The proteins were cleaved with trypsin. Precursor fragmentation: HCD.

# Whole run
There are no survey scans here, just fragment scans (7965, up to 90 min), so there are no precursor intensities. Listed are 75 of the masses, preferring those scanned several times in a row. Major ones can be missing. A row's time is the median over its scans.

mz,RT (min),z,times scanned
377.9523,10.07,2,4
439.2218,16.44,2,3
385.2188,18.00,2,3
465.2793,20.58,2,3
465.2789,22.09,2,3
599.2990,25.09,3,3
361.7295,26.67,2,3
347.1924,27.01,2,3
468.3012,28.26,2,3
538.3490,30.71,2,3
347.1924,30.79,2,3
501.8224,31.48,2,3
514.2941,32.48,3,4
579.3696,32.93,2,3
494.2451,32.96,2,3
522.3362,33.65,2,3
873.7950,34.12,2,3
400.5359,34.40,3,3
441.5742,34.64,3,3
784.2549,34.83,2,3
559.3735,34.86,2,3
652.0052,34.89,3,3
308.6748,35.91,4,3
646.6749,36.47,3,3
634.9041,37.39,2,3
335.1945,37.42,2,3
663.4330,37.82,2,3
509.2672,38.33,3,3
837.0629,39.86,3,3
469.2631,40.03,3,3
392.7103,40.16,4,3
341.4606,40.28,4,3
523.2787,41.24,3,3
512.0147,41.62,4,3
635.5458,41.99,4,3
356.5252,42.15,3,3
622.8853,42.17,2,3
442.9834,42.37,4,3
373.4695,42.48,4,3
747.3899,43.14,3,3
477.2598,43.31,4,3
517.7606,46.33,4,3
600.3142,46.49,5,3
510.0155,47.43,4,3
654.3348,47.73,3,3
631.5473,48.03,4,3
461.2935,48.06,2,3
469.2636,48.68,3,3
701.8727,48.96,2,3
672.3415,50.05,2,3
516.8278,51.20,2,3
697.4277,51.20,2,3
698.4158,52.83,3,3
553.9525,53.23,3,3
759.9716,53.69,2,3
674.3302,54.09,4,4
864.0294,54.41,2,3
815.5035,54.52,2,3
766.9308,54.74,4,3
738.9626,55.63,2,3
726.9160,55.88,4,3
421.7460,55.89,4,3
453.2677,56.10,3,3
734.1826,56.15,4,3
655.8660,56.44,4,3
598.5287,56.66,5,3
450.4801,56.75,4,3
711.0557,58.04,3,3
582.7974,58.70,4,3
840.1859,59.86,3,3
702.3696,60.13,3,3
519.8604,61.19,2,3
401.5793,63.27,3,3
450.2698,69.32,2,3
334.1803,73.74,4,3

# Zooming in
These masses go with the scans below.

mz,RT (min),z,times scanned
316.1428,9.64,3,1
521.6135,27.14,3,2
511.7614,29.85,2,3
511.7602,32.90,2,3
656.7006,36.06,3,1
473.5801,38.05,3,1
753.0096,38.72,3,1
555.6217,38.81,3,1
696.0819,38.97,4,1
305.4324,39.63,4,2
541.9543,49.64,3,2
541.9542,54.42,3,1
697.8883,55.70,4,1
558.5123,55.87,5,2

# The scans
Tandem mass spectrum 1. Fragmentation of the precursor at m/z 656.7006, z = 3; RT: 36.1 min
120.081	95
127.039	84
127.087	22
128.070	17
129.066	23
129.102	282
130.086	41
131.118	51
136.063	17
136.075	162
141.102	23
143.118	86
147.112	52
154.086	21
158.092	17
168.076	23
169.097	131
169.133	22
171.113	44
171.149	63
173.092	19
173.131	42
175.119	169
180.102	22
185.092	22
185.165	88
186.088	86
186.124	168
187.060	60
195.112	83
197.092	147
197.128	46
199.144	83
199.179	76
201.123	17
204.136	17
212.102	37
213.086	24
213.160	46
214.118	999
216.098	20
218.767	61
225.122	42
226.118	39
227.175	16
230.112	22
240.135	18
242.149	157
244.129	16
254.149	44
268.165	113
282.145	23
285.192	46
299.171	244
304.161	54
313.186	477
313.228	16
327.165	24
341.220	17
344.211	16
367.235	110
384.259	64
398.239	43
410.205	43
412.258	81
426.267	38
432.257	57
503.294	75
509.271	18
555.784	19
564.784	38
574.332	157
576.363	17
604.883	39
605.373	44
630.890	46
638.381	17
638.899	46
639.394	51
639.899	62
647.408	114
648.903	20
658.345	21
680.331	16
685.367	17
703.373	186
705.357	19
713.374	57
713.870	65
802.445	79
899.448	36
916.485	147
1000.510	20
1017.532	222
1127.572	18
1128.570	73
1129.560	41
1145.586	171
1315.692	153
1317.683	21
Explained peaks:
175.12	y1
304.16	y2
432.26	y3
503.29	y4
574.33	y5
703.37	y6
802.45	y7
916.49	y8
1017.53	y9
509.27	y9^2
1145.59	y10
1315.69	y12
658.35	y12^2
214.12	b2
313.19	b3
412.26	b4
158.09	y1-NH3
685.37	y6-H2O
899.45	y8-NH3
1000.51	y9-NH3
1127.57	y10-H2O
1128.57	y10-NH3
564.78	y10-NH3^2
713.37	y13-H2O^2
713.87	y13-NH3^2
197.09	b2-NH3
186.12	a2
285.19	a3
384.26	a4
143.12	internal-GI-CO
171.11	internal-GI
171.15	internal-VV-CO
185.17	internal-VI-CO
186.09	internal-QG
199.14	internal-VV
212.10	internal-QT-H2O
213.16	internal-VI
216.10	internal-TN
230.11	internal-QT
242.15	internal-IQ
299.17	internal-IQG
341.22	internal-VIQ
398.24	internal-VIQG
Proposed peptide: VNVVIQGIQTNVEAAKER
Reliability: very strong

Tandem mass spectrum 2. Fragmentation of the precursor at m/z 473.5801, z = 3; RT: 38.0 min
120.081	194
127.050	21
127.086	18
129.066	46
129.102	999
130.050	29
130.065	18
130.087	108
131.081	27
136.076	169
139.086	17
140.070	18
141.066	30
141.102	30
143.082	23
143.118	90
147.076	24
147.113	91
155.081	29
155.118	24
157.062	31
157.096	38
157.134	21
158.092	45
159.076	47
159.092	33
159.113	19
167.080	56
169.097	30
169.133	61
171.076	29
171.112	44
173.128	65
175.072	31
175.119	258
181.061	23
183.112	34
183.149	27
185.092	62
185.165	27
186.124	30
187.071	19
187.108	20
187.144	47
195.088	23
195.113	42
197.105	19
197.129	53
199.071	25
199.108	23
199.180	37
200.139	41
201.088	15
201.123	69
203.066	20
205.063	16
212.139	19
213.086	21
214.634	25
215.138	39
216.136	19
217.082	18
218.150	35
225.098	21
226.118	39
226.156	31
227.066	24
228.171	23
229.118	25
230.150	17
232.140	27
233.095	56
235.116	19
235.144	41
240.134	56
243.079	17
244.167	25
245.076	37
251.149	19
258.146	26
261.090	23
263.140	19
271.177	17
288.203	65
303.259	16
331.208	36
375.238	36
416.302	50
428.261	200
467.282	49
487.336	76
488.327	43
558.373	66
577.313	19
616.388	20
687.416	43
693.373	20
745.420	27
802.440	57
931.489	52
Explained peaks:
175.12	y1
288.20	y2
416.30	y3
487.34	y4
558.37	y5
687.42	y6
802.44	y7
931.49	y8
228.17	b2
158.09	y1-NH3
271.18	y2-NH3
200.14	y3-NH3^2
Proposed peptide: VKEMEDEAAKLR
Reliability: very strong

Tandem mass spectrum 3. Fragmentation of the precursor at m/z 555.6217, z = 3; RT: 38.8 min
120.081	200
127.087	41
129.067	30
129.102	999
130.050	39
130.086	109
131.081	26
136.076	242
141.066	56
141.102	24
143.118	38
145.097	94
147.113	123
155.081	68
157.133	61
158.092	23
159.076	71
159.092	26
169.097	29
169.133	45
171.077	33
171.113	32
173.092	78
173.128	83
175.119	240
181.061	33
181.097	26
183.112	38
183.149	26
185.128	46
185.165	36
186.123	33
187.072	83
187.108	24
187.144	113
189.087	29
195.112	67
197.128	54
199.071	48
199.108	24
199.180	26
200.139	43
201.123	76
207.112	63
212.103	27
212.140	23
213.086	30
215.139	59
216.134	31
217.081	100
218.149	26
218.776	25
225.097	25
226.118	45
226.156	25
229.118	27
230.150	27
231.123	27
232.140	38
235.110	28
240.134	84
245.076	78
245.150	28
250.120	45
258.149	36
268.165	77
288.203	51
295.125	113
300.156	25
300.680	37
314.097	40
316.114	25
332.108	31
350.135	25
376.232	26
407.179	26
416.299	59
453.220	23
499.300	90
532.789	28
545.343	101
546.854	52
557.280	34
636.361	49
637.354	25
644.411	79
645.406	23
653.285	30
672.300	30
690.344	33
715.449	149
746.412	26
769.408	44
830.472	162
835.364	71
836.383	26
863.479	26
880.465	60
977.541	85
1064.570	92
Explained peaks:
175.12	y1
288.20	y2
416.30	y3
545.34	y4
644.41	y5
715.45	y6
830.47	y7
977.54	y8
1064.57	y9
532.79	y9^2
690.34	y12^2
173.09	b2
158.09	y1-NH3
200.14	y3-NH3^2
155.08	b2-H2O
268.17	b3-H2O
145.10	a2
300.16	internal-LAD
314.10	internal-DES-H2O
316.11	internal-ADE
332.11	internal-DES
350.14	internal-SFD
120.08	imm F
Proposed peptide: ATLADESFDAVEKIR
Reliability: very strong

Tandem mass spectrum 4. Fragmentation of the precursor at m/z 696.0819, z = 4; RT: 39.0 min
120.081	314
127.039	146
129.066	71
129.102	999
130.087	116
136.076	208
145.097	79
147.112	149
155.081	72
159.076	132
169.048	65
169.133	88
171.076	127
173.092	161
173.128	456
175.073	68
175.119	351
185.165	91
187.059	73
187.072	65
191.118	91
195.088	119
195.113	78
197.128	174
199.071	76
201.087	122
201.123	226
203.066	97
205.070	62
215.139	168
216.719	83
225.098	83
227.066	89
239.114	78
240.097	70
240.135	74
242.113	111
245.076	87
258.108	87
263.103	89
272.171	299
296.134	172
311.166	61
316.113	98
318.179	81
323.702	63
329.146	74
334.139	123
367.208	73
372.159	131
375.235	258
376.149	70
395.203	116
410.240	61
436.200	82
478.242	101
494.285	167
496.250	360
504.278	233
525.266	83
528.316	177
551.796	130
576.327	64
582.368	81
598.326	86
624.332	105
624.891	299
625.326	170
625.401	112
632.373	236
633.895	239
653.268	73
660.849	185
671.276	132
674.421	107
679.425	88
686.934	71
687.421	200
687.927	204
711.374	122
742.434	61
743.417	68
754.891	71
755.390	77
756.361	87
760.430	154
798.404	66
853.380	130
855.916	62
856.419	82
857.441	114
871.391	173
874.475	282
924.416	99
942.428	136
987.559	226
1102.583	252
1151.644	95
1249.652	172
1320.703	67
Explained peaks:
175.12	y1
375.24	y3
504.28	y4
632.37	y5
760.43	y6
874.48	y7
987.56	y8
494.29	y8^2
1102.58	y9
551.80	y9^2
1249.65	y10
625.33	y10^2
1320.70	y11
660.85	y11^2
711.37	y12^2
754.89	y13^2
798.40	y14^2
855.92	y15^2
201.12	b2
395.20	b4
496.25	b5
756.36	b7
871.39	b8
436.20	b8^2
942.43	b9
857.44	y7-NH3
240.14	b3-H2O
478.24	b5-H2O
853.38	b8-H2O
924.42	b9-H2O
173.13	a2
367.21	a4
145.10	internal-TA-CO
155.08	internal-TA-H2O
159.08	internal-DA-CO
173.09	internal-TA
175.07	internal-SS
187.07	internal-DA
195.09	internal-GH
201.09	internal-AE
203.07	internal-DS
227.07	internal-ED-H2O
239.11	internal-HT
245.08	internal-ED
263.10	internal-FD
296.13	internal-GHT
316.11	internal-DAE
334.14	internal-AFD
376.15	internal-PYD
120.08	imm F
136.08	imm Y
755.39	y13^2 iso1
856.42	y15^2 iso1
Proposed peptide: SLGHTPYDAEDSSTAFDLNQKESIR
Reliability: very strong

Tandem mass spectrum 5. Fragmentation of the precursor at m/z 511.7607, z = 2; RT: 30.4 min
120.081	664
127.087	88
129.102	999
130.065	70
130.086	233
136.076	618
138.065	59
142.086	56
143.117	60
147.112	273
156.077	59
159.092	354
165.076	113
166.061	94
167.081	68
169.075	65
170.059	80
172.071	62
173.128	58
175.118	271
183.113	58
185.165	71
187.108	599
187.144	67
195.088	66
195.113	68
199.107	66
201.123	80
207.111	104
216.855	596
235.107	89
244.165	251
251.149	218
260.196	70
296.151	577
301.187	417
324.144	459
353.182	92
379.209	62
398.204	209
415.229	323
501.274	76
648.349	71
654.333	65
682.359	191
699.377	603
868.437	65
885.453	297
Explained peaks:
147.11	y1
244.17	y2
301.19	y3
415.23	y4
699.38	y8
885.45	y9
324.14	b2
129.10	y1-H2O
130.09	y1-NH3
398.20	y4-NH3
868.44	y9-NH3
296.15	a2
172.07	internal-NG
159.09	imm W
Proposed peptide: HWGGGINGPK
Reliability: very strong

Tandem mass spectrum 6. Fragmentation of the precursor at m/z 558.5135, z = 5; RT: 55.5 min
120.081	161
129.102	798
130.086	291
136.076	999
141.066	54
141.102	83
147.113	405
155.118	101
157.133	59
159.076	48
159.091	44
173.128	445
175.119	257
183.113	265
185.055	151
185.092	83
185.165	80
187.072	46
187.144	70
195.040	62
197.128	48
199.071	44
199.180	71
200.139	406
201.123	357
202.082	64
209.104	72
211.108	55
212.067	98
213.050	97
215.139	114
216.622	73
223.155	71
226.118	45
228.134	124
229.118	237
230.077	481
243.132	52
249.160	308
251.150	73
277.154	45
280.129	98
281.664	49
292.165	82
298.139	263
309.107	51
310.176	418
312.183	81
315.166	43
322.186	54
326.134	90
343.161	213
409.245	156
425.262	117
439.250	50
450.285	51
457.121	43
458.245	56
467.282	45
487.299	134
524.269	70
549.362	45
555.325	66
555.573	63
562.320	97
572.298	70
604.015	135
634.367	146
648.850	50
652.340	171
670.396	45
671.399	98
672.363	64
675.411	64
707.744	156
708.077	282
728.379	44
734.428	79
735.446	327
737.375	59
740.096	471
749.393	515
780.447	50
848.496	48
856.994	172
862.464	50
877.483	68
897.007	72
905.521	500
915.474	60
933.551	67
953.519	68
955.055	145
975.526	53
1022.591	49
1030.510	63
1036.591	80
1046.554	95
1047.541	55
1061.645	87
Explained peaks:
147.11	y1
310.18	y2
409.25	y3
524.27	y4
862.46	y7
671.40	y11^2
735.45	y12^2
707.74	y18^3
740.10	y19^3
229.12	b2
343.16	b3
129.10	y1-H2O
130.09	y1-NH3
292.17	y2-H2O
211.11	b2-H2O
326.13	b3-NH3
201.12	a2
315.17	a3
450.29	internal-PPVR
634.37	internal-PPVRPS
652.34	internal-PVRPSD
136.08	imm Y
708.08	y18^3 iso1
Proposed peptide: IDNIDPPVRPSDKPLRLPLQDVYK
Reliability: very strong

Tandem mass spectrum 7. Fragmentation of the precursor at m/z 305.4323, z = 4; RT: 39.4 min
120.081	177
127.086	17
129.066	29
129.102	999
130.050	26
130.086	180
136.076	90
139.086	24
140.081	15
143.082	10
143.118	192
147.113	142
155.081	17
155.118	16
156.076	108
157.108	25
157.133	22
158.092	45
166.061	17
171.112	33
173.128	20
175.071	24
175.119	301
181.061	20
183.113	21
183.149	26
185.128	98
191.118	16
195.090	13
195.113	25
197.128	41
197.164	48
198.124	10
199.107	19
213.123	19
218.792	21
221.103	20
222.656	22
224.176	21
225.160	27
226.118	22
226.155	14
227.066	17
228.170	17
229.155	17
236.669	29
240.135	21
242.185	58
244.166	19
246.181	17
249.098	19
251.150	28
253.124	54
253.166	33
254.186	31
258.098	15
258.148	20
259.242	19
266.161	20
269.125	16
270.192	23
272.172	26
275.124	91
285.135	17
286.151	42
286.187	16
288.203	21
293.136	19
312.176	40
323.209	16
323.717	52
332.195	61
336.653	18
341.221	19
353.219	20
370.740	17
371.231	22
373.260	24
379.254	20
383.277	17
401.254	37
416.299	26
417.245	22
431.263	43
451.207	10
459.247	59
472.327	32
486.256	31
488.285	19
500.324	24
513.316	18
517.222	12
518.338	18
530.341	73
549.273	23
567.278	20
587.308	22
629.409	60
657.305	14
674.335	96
Explained peaks: none made
Proposed peptide: no peptide assigned

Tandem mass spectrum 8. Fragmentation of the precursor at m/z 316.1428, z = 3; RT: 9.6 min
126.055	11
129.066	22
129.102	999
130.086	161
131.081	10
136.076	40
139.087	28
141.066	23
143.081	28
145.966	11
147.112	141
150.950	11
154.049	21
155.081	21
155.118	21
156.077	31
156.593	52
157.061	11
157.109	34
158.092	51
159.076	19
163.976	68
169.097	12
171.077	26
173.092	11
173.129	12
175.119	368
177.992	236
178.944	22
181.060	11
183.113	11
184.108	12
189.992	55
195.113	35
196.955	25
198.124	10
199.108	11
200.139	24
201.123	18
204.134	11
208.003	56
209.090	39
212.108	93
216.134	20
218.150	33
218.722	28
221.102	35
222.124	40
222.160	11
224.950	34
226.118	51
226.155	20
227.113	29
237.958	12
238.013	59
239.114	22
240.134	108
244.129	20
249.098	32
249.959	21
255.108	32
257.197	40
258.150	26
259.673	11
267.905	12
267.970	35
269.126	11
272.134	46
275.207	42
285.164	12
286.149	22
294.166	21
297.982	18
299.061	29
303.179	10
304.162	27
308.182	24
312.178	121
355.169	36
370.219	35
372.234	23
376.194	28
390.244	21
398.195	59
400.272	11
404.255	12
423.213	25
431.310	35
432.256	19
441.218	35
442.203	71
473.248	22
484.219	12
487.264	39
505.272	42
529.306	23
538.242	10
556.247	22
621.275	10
Explained peaks:
175.12	y1
312.18	y2
156.59	y2^2
441.22	y3
556.25	y4
157.11	y1-H2O
158.09	y1-NH3
294.17	y2-H2O
423.21	y3-H2O
212.11	y3-H2O^2
538.24	y4-H2O
171.08	b2-CH4SO
442.20	b4-CH4SO
Proposed peptide: SM[Oxidation]RDEHR
Reliability: strong

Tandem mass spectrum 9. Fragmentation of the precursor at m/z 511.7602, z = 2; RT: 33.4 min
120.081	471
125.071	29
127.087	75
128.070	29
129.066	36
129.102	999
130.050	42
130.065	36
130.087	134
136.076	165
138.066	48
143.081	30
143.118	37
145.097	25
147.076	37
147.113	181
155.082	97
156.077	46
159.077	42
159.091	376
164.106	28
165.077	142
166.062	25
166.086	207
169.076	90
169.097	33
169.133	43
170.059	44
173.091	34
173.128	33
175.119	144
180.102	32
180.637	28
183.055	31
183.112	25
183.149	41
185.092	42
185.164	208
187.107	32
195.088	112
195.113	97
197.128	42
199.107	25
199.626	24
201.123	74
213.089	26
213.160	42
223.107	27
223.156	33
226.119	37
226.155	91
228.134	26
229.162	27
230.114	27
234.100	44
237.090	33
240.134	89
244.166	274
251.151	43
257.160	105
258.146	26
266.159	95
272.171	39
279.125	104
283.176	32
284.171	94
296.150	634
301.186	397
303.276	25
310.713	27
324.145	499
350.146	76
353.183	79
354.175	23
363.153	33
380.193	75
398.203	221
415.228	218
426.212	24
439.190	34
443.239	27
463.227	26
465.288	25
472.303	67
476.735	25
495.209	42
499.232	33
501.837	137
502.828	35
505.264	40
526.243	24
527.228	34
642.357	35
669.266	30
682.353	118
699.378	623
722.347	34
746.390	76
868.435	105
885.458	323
The same precursor as scan 5, but 3 min later. Shared peaks include scan 5's b2, y1, y2, y3, y4, y8 and y9.
Explained peaks:
147.11	y1
244.17	y2
301.19	y3
415.23	y4
642.36	y7
699.38	y8
885.46	y9
443.24	y9^2
324.15	b2
495.21	b5
129.10	y1-H2O
130.09	y1-NH3
226.16	y2-H2O
283.18	y3-H2O
398.20	y4-NH3
682.35	y8-NH3
868.44	y9-NH3
363.15	b3-H2O
296.15	a2
127.09	internal-GP-CO
155.08	internal-GP
228.13	internal-IN
159.09	imm W
Proposed peptide: HWGGGINGPK
Reliability: very strong

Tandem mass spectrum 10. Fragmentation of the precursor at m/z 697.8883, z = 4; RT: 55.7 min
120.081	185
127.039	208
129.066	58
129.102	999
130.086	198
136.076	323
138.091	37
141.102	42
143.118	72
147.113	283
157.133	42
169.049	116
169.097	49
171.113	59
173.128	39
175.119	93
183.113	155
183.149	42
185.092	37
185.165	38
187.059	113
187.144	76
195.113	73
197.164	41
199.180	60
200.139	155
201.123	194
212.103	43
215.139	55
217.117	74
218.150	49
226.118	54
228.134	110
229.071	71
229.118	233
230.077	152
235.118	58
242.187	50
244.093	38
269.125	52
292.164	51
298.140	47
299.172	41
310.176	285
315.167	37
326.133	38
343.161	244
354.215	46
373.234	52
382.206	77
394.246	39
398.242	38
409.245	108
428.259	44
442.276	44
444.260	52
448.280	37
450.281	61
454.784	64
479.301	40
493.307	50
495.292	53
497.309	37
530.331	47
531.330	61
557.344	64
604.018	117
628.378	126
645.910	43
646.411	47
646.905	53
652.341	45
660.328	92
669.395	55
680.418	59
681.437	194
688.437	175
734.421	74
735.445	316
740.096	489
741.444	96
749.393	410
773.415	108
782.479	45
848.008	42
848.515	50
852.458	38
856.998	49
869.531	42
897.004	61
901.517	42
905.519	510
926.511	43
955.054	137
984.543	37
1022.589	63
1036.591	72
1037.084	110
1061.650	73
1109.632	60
Same neutral mass as scan 6, in a different charge state and at about the same time. Shared peaks include that scan's b2, b3, y1, y2, y3, y12^2 and y19^3.
Explained peaks:
147.11	y1
310.18	y2
409.25	y3
735.45	y12^2
1109.63	y19^2
740.10	y19^3
229.12	b2
343.16	b3
660.33	b12^2
129.10	y1-H2O
130.09	y1-NH3
292.16	y2-H2O
326.13	b3-NH3
201.12	a2
315.17	a3
450.28	internal-PPVR
652.34	internal-PVRPSD
136.08	imm Y
Proposed peptide: IDNIDPPVRPSDKPLRLPLQDVYK
Reliability: strong

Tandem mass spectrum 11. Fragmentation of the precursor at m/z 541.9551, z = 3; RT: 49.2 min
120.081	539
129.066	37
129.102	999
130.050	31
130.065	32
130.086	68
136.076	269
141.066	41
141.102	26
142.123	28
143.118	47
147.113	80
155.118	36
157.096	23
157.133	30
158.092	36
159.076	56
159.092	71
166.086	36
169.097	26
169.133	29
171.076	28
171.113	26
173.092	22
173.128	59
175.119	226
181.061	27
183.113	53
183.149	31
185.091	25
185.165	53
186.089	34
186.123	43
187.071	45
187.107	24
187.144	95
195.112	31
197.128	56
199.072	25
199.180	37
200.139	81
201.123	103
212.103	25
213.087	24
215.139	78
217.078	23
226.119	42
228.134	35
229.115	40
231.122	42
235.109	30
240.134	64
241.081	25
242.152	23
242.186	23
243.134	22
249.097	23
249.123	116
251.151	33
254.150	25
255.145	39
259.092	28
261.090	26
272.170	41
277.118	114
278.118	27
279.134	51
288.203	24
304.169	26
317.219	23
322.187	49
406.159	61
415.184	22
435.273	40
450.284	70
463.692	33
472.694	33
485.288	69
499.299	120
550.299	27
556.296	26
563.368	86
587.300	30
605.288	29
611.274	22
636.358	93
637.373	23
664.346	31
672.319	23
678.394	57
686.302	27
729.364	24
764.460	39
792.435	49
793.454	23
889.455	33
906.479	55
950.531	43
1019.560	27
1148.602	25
Explained peaks:
147.11	y1
450.28	y3
563.37	y4
678.39	y5
792.44	y6
906.48	y7
1019.56	y8
1148.60	y9
200.14	b2
605.29	b5
129.10	y1-H2O
130.09	y1-NH3
889.46	y7-NH3
183.11	b2-NH3
406.16	internal-FEE
120.08	imm F
Proposed peptide: AKFEELNNDLFRK
Reliability: very strong

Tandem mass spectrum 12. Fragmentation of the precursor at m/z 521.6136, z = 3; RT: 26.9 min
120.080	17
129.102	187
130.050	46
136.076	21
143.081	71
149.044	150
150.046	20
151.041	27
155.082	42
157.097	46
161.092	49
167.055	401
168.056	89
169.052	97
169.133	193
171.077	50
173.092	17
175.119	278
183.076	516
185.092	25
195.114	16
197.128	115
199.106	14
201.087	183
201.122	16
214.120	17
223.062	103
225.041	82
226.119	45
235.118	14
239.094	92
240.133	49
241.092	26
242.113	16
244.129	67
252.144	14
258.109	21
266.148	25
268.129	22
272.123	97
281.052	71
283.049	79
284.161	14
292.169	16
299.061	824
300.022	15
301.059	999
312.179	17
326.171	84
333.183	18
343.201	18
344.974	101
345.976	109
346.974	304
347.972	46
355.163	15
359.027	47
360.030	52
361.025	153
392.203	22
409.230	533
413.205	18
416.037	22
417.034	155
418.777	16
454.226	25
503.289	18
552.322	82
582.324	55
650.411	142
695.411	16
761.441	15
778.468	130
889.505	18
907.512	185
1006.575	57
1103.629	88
Explained peaks:
175.12	y1
312.18	y2
409.23	y3
650.41	y5
778.47	y6
907.51	y7
1006.58	y8
1103.63	y9
552.32	y9^2
130.05	b1
201.09	b2
272.12	b3
392.20	y3-NH3
761.44	y6-NH3
889.51	y7-H2O
183.08	b2-H2O
355.16	b4-H2O
173.09	a2
244.13	a3
266.15	internal-SPV-H2O
284.16	internal-SPV
326.17	internal-PVE
413.21	internal-SPVE
582.32	internal-PVEQK
695.41	internal-PVEQKL
Proposed peptide: [Acetyl]-SAATSPVEQKLPHR
Reliability: very strong

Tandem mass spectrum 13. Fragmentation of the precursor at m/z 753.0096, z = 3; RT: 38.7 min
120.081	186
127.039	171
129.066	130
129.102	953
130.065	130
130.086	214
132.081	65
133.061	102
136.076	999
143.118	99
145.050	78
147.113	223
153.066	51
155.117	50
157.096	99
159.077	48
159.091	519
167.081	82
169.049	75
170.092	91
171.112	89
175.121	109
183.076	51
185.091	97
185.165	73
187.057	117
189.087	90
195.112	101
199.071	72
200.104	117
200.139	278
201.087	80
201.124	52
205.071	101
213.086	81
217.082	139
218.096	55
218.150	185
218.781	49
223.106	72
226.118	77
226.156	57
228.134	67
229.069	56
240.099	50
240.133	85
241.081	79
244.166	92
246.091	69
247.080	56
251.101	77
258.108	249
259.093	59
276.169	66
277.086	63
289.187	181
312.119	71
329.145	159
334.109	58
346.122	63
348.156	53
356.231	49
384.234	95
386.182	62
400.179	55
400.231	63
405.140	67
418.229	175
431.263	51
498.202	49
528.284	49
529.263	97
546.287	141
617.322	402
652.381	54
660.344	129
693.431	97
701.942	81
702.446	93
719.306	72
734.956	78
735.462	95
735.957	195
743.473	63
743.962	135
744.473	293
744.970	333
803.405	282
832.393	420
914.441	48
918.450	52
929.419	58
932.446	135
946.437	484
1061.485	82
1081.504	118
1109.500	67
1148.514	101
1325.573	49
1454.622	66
Explained peaks:
147.11	y1
218.15	y2
289.19	y3
418.23	y4
546.29	y5
617.32	y6
803.41	y7
932.45	y8
1061.49	y9
1148.51	y10
228.13	b2
384.23	b3
660.34	b5
832.39	b7
946.44	b8
1109.50	b9
1325.57	b11
1454.62	b12
129.10	y1-H2O
130.09	y1-NH3
201.12	y2-NH3
529.26	y5-NH3
914.44	y8-H2O
200.14	a2
1081.50	a9
183.08	internal-EA-H2O
189.09	internal-SE-CO
199.07	internal-SE-H2O
200.10	internal-AQ
201.09	internal-EA
217.08	internal-SE
223.11	internal-YS-CO
240.10	internal-QE-H2O
241.08	internal-EE-H2O
251.10	internal-YS
258.11	internal-QE
259.09	internal-EE
329.15	internal-AQE
346.12	internal-SEE
386.18	internal-WAQ
120.08	imm F
136.08	imm Y
159.09	imm W
Proposed peptide: NIRFEGDNYSEEWAQEAAK
Reliability: very strong

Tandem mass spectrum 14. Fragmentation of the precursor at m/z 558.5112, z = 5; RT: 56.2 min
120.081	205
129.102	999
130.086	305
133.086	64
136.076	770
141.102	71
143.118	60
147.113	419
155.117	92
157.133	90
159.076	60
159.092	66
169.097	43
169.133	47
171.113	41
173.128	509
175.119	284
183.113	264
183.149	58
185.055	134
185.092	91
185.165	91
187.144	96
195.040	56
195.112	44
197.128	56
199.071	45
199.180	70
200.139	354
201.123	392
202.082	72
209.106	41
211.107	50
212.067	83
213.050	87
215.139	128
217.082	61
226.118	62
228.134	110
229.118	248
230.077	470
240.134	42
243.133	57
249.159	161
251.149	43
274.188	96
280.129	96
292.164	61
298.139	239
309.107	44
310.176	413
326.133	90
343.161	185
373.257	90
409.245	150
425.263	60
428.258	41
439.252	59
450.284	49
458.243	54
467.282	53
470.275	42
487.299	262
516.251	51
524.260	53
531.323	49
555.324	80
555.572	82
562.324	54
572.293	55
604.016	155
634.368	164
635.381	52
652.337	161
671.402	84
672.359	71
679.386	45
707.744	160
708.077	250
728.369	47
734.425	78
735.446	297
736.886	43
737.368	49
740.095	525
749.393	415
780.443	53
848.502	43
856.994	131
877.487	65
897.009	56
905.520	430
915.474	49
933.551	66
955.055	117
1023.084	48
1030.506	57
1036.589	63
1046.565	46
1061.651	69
The same neutral mass as scan 10, in a different charge state. Recurring here: that scan's b2, b3, y1, y2, y3, y12^2 and y19^3.
Explained peaks:
147.11	y1
310.18	y2
409.25	y3
671.40	y11^2
735.45	y12^2
707.74	y18^3
740.10	y19^3
229.12	b2
343.16	b3
129.10	y1-H2O
130.09	y1-NH3
292.16	y2-H2O
211.11	b2-H2O
326.13	b3-NH3
201.12	a2
450.28	internal-PPVR
634.37	internal-PPVRPS
652.34	internal-PVRPSD
136.08	imm Y
708.08	y18^3 iso1
Proposed peptide: IDNIDPPVRPSDKPLRLPLQDVYK
Reliability: strong

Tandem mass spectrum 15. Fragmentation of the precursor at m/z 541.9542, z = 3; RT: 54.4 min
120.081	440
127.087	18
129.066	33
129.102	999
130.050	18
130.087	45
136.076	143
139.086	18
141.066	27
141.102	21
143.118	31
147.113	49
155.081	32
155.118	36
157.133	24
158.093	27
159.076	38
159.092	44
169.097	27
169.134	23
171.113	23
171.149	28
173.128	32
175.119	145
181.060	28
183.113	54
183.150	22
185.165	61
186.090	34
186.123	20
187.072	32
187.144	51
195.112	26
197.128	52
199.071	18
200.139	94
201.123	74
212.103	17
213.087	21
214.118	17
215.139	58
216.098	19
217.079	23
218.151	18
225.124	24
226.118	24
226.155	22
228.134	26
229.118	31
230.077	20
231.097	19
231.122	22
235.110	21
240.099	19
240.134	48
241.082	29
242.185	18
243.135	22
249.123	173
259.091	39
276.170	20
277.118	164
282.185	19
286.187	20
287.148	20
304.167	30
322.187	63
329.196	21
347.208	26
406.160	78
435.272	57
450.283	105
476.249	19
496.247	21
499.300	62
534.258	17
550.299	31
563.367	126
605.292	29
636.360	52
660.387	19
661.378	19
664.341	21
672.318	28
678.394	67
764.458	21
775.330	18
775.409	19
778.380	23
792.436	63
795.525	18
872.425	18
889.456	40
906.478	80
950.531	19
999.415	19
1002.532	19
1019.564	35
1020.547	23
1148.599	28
The same precursor as scan 11, but 5 min later. The peaks in common include scan 11's y1, y3, y4, y5, y6, y7, y8 and y9.
Explained peaks:
147.11	y1
450.28	y3
563.37	y4
282.19	y4^2
678.39	y5
792.44	y6
906.48	y7
1019.56	y8
1148.60	y9
200.14	b2
347.21	b3
476.25	b4
605.29	b5
129.10	y1-H2O
130.09	y1-NH3
286.19	y2-NH3
660.39	y5-H2O
775.41	y6-NH3
889.46	y7-NH3
1002.53	y8-NH3
183.11	b2-NH3
329.20	b3-H2O
406.16	internal-FEE
534.26	internal-KFEE
120.08	imm F
Proposed peptide: AKFEELNNDLFRK
Reliability: very strong

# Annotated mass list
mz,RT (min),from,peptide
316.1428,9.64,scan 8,SM[Oxidation]RDEHR
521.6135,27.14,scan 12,[Acetyl]-SAATSPVEQKLPHR
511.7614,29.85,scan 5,HWGGGINGPK
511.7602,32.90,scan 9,HWGGGINGPK
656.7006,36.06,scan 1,VNVVIQGIQTNVEAAKER
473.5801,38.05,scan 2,VKEMEDEAAKLR
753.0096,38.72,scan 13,NIRFEGDNYSEEWAQEAAK
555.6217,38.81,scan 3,ATLADESFDAVEKIR
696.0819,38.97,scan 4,SLGHTPYDAEDSSTAFDLNQKESIR
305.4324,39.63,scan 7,not assigned
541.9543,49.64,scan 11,AKFEELNNDLFRK
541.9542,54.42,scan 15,AKFEELNNDLFRK
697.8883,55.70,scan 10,IDNIDPPVRPSDKPLRLPLQDVYK
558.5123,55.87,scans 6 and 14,IDNIDPPVRPSDKPLRLPLQDVYK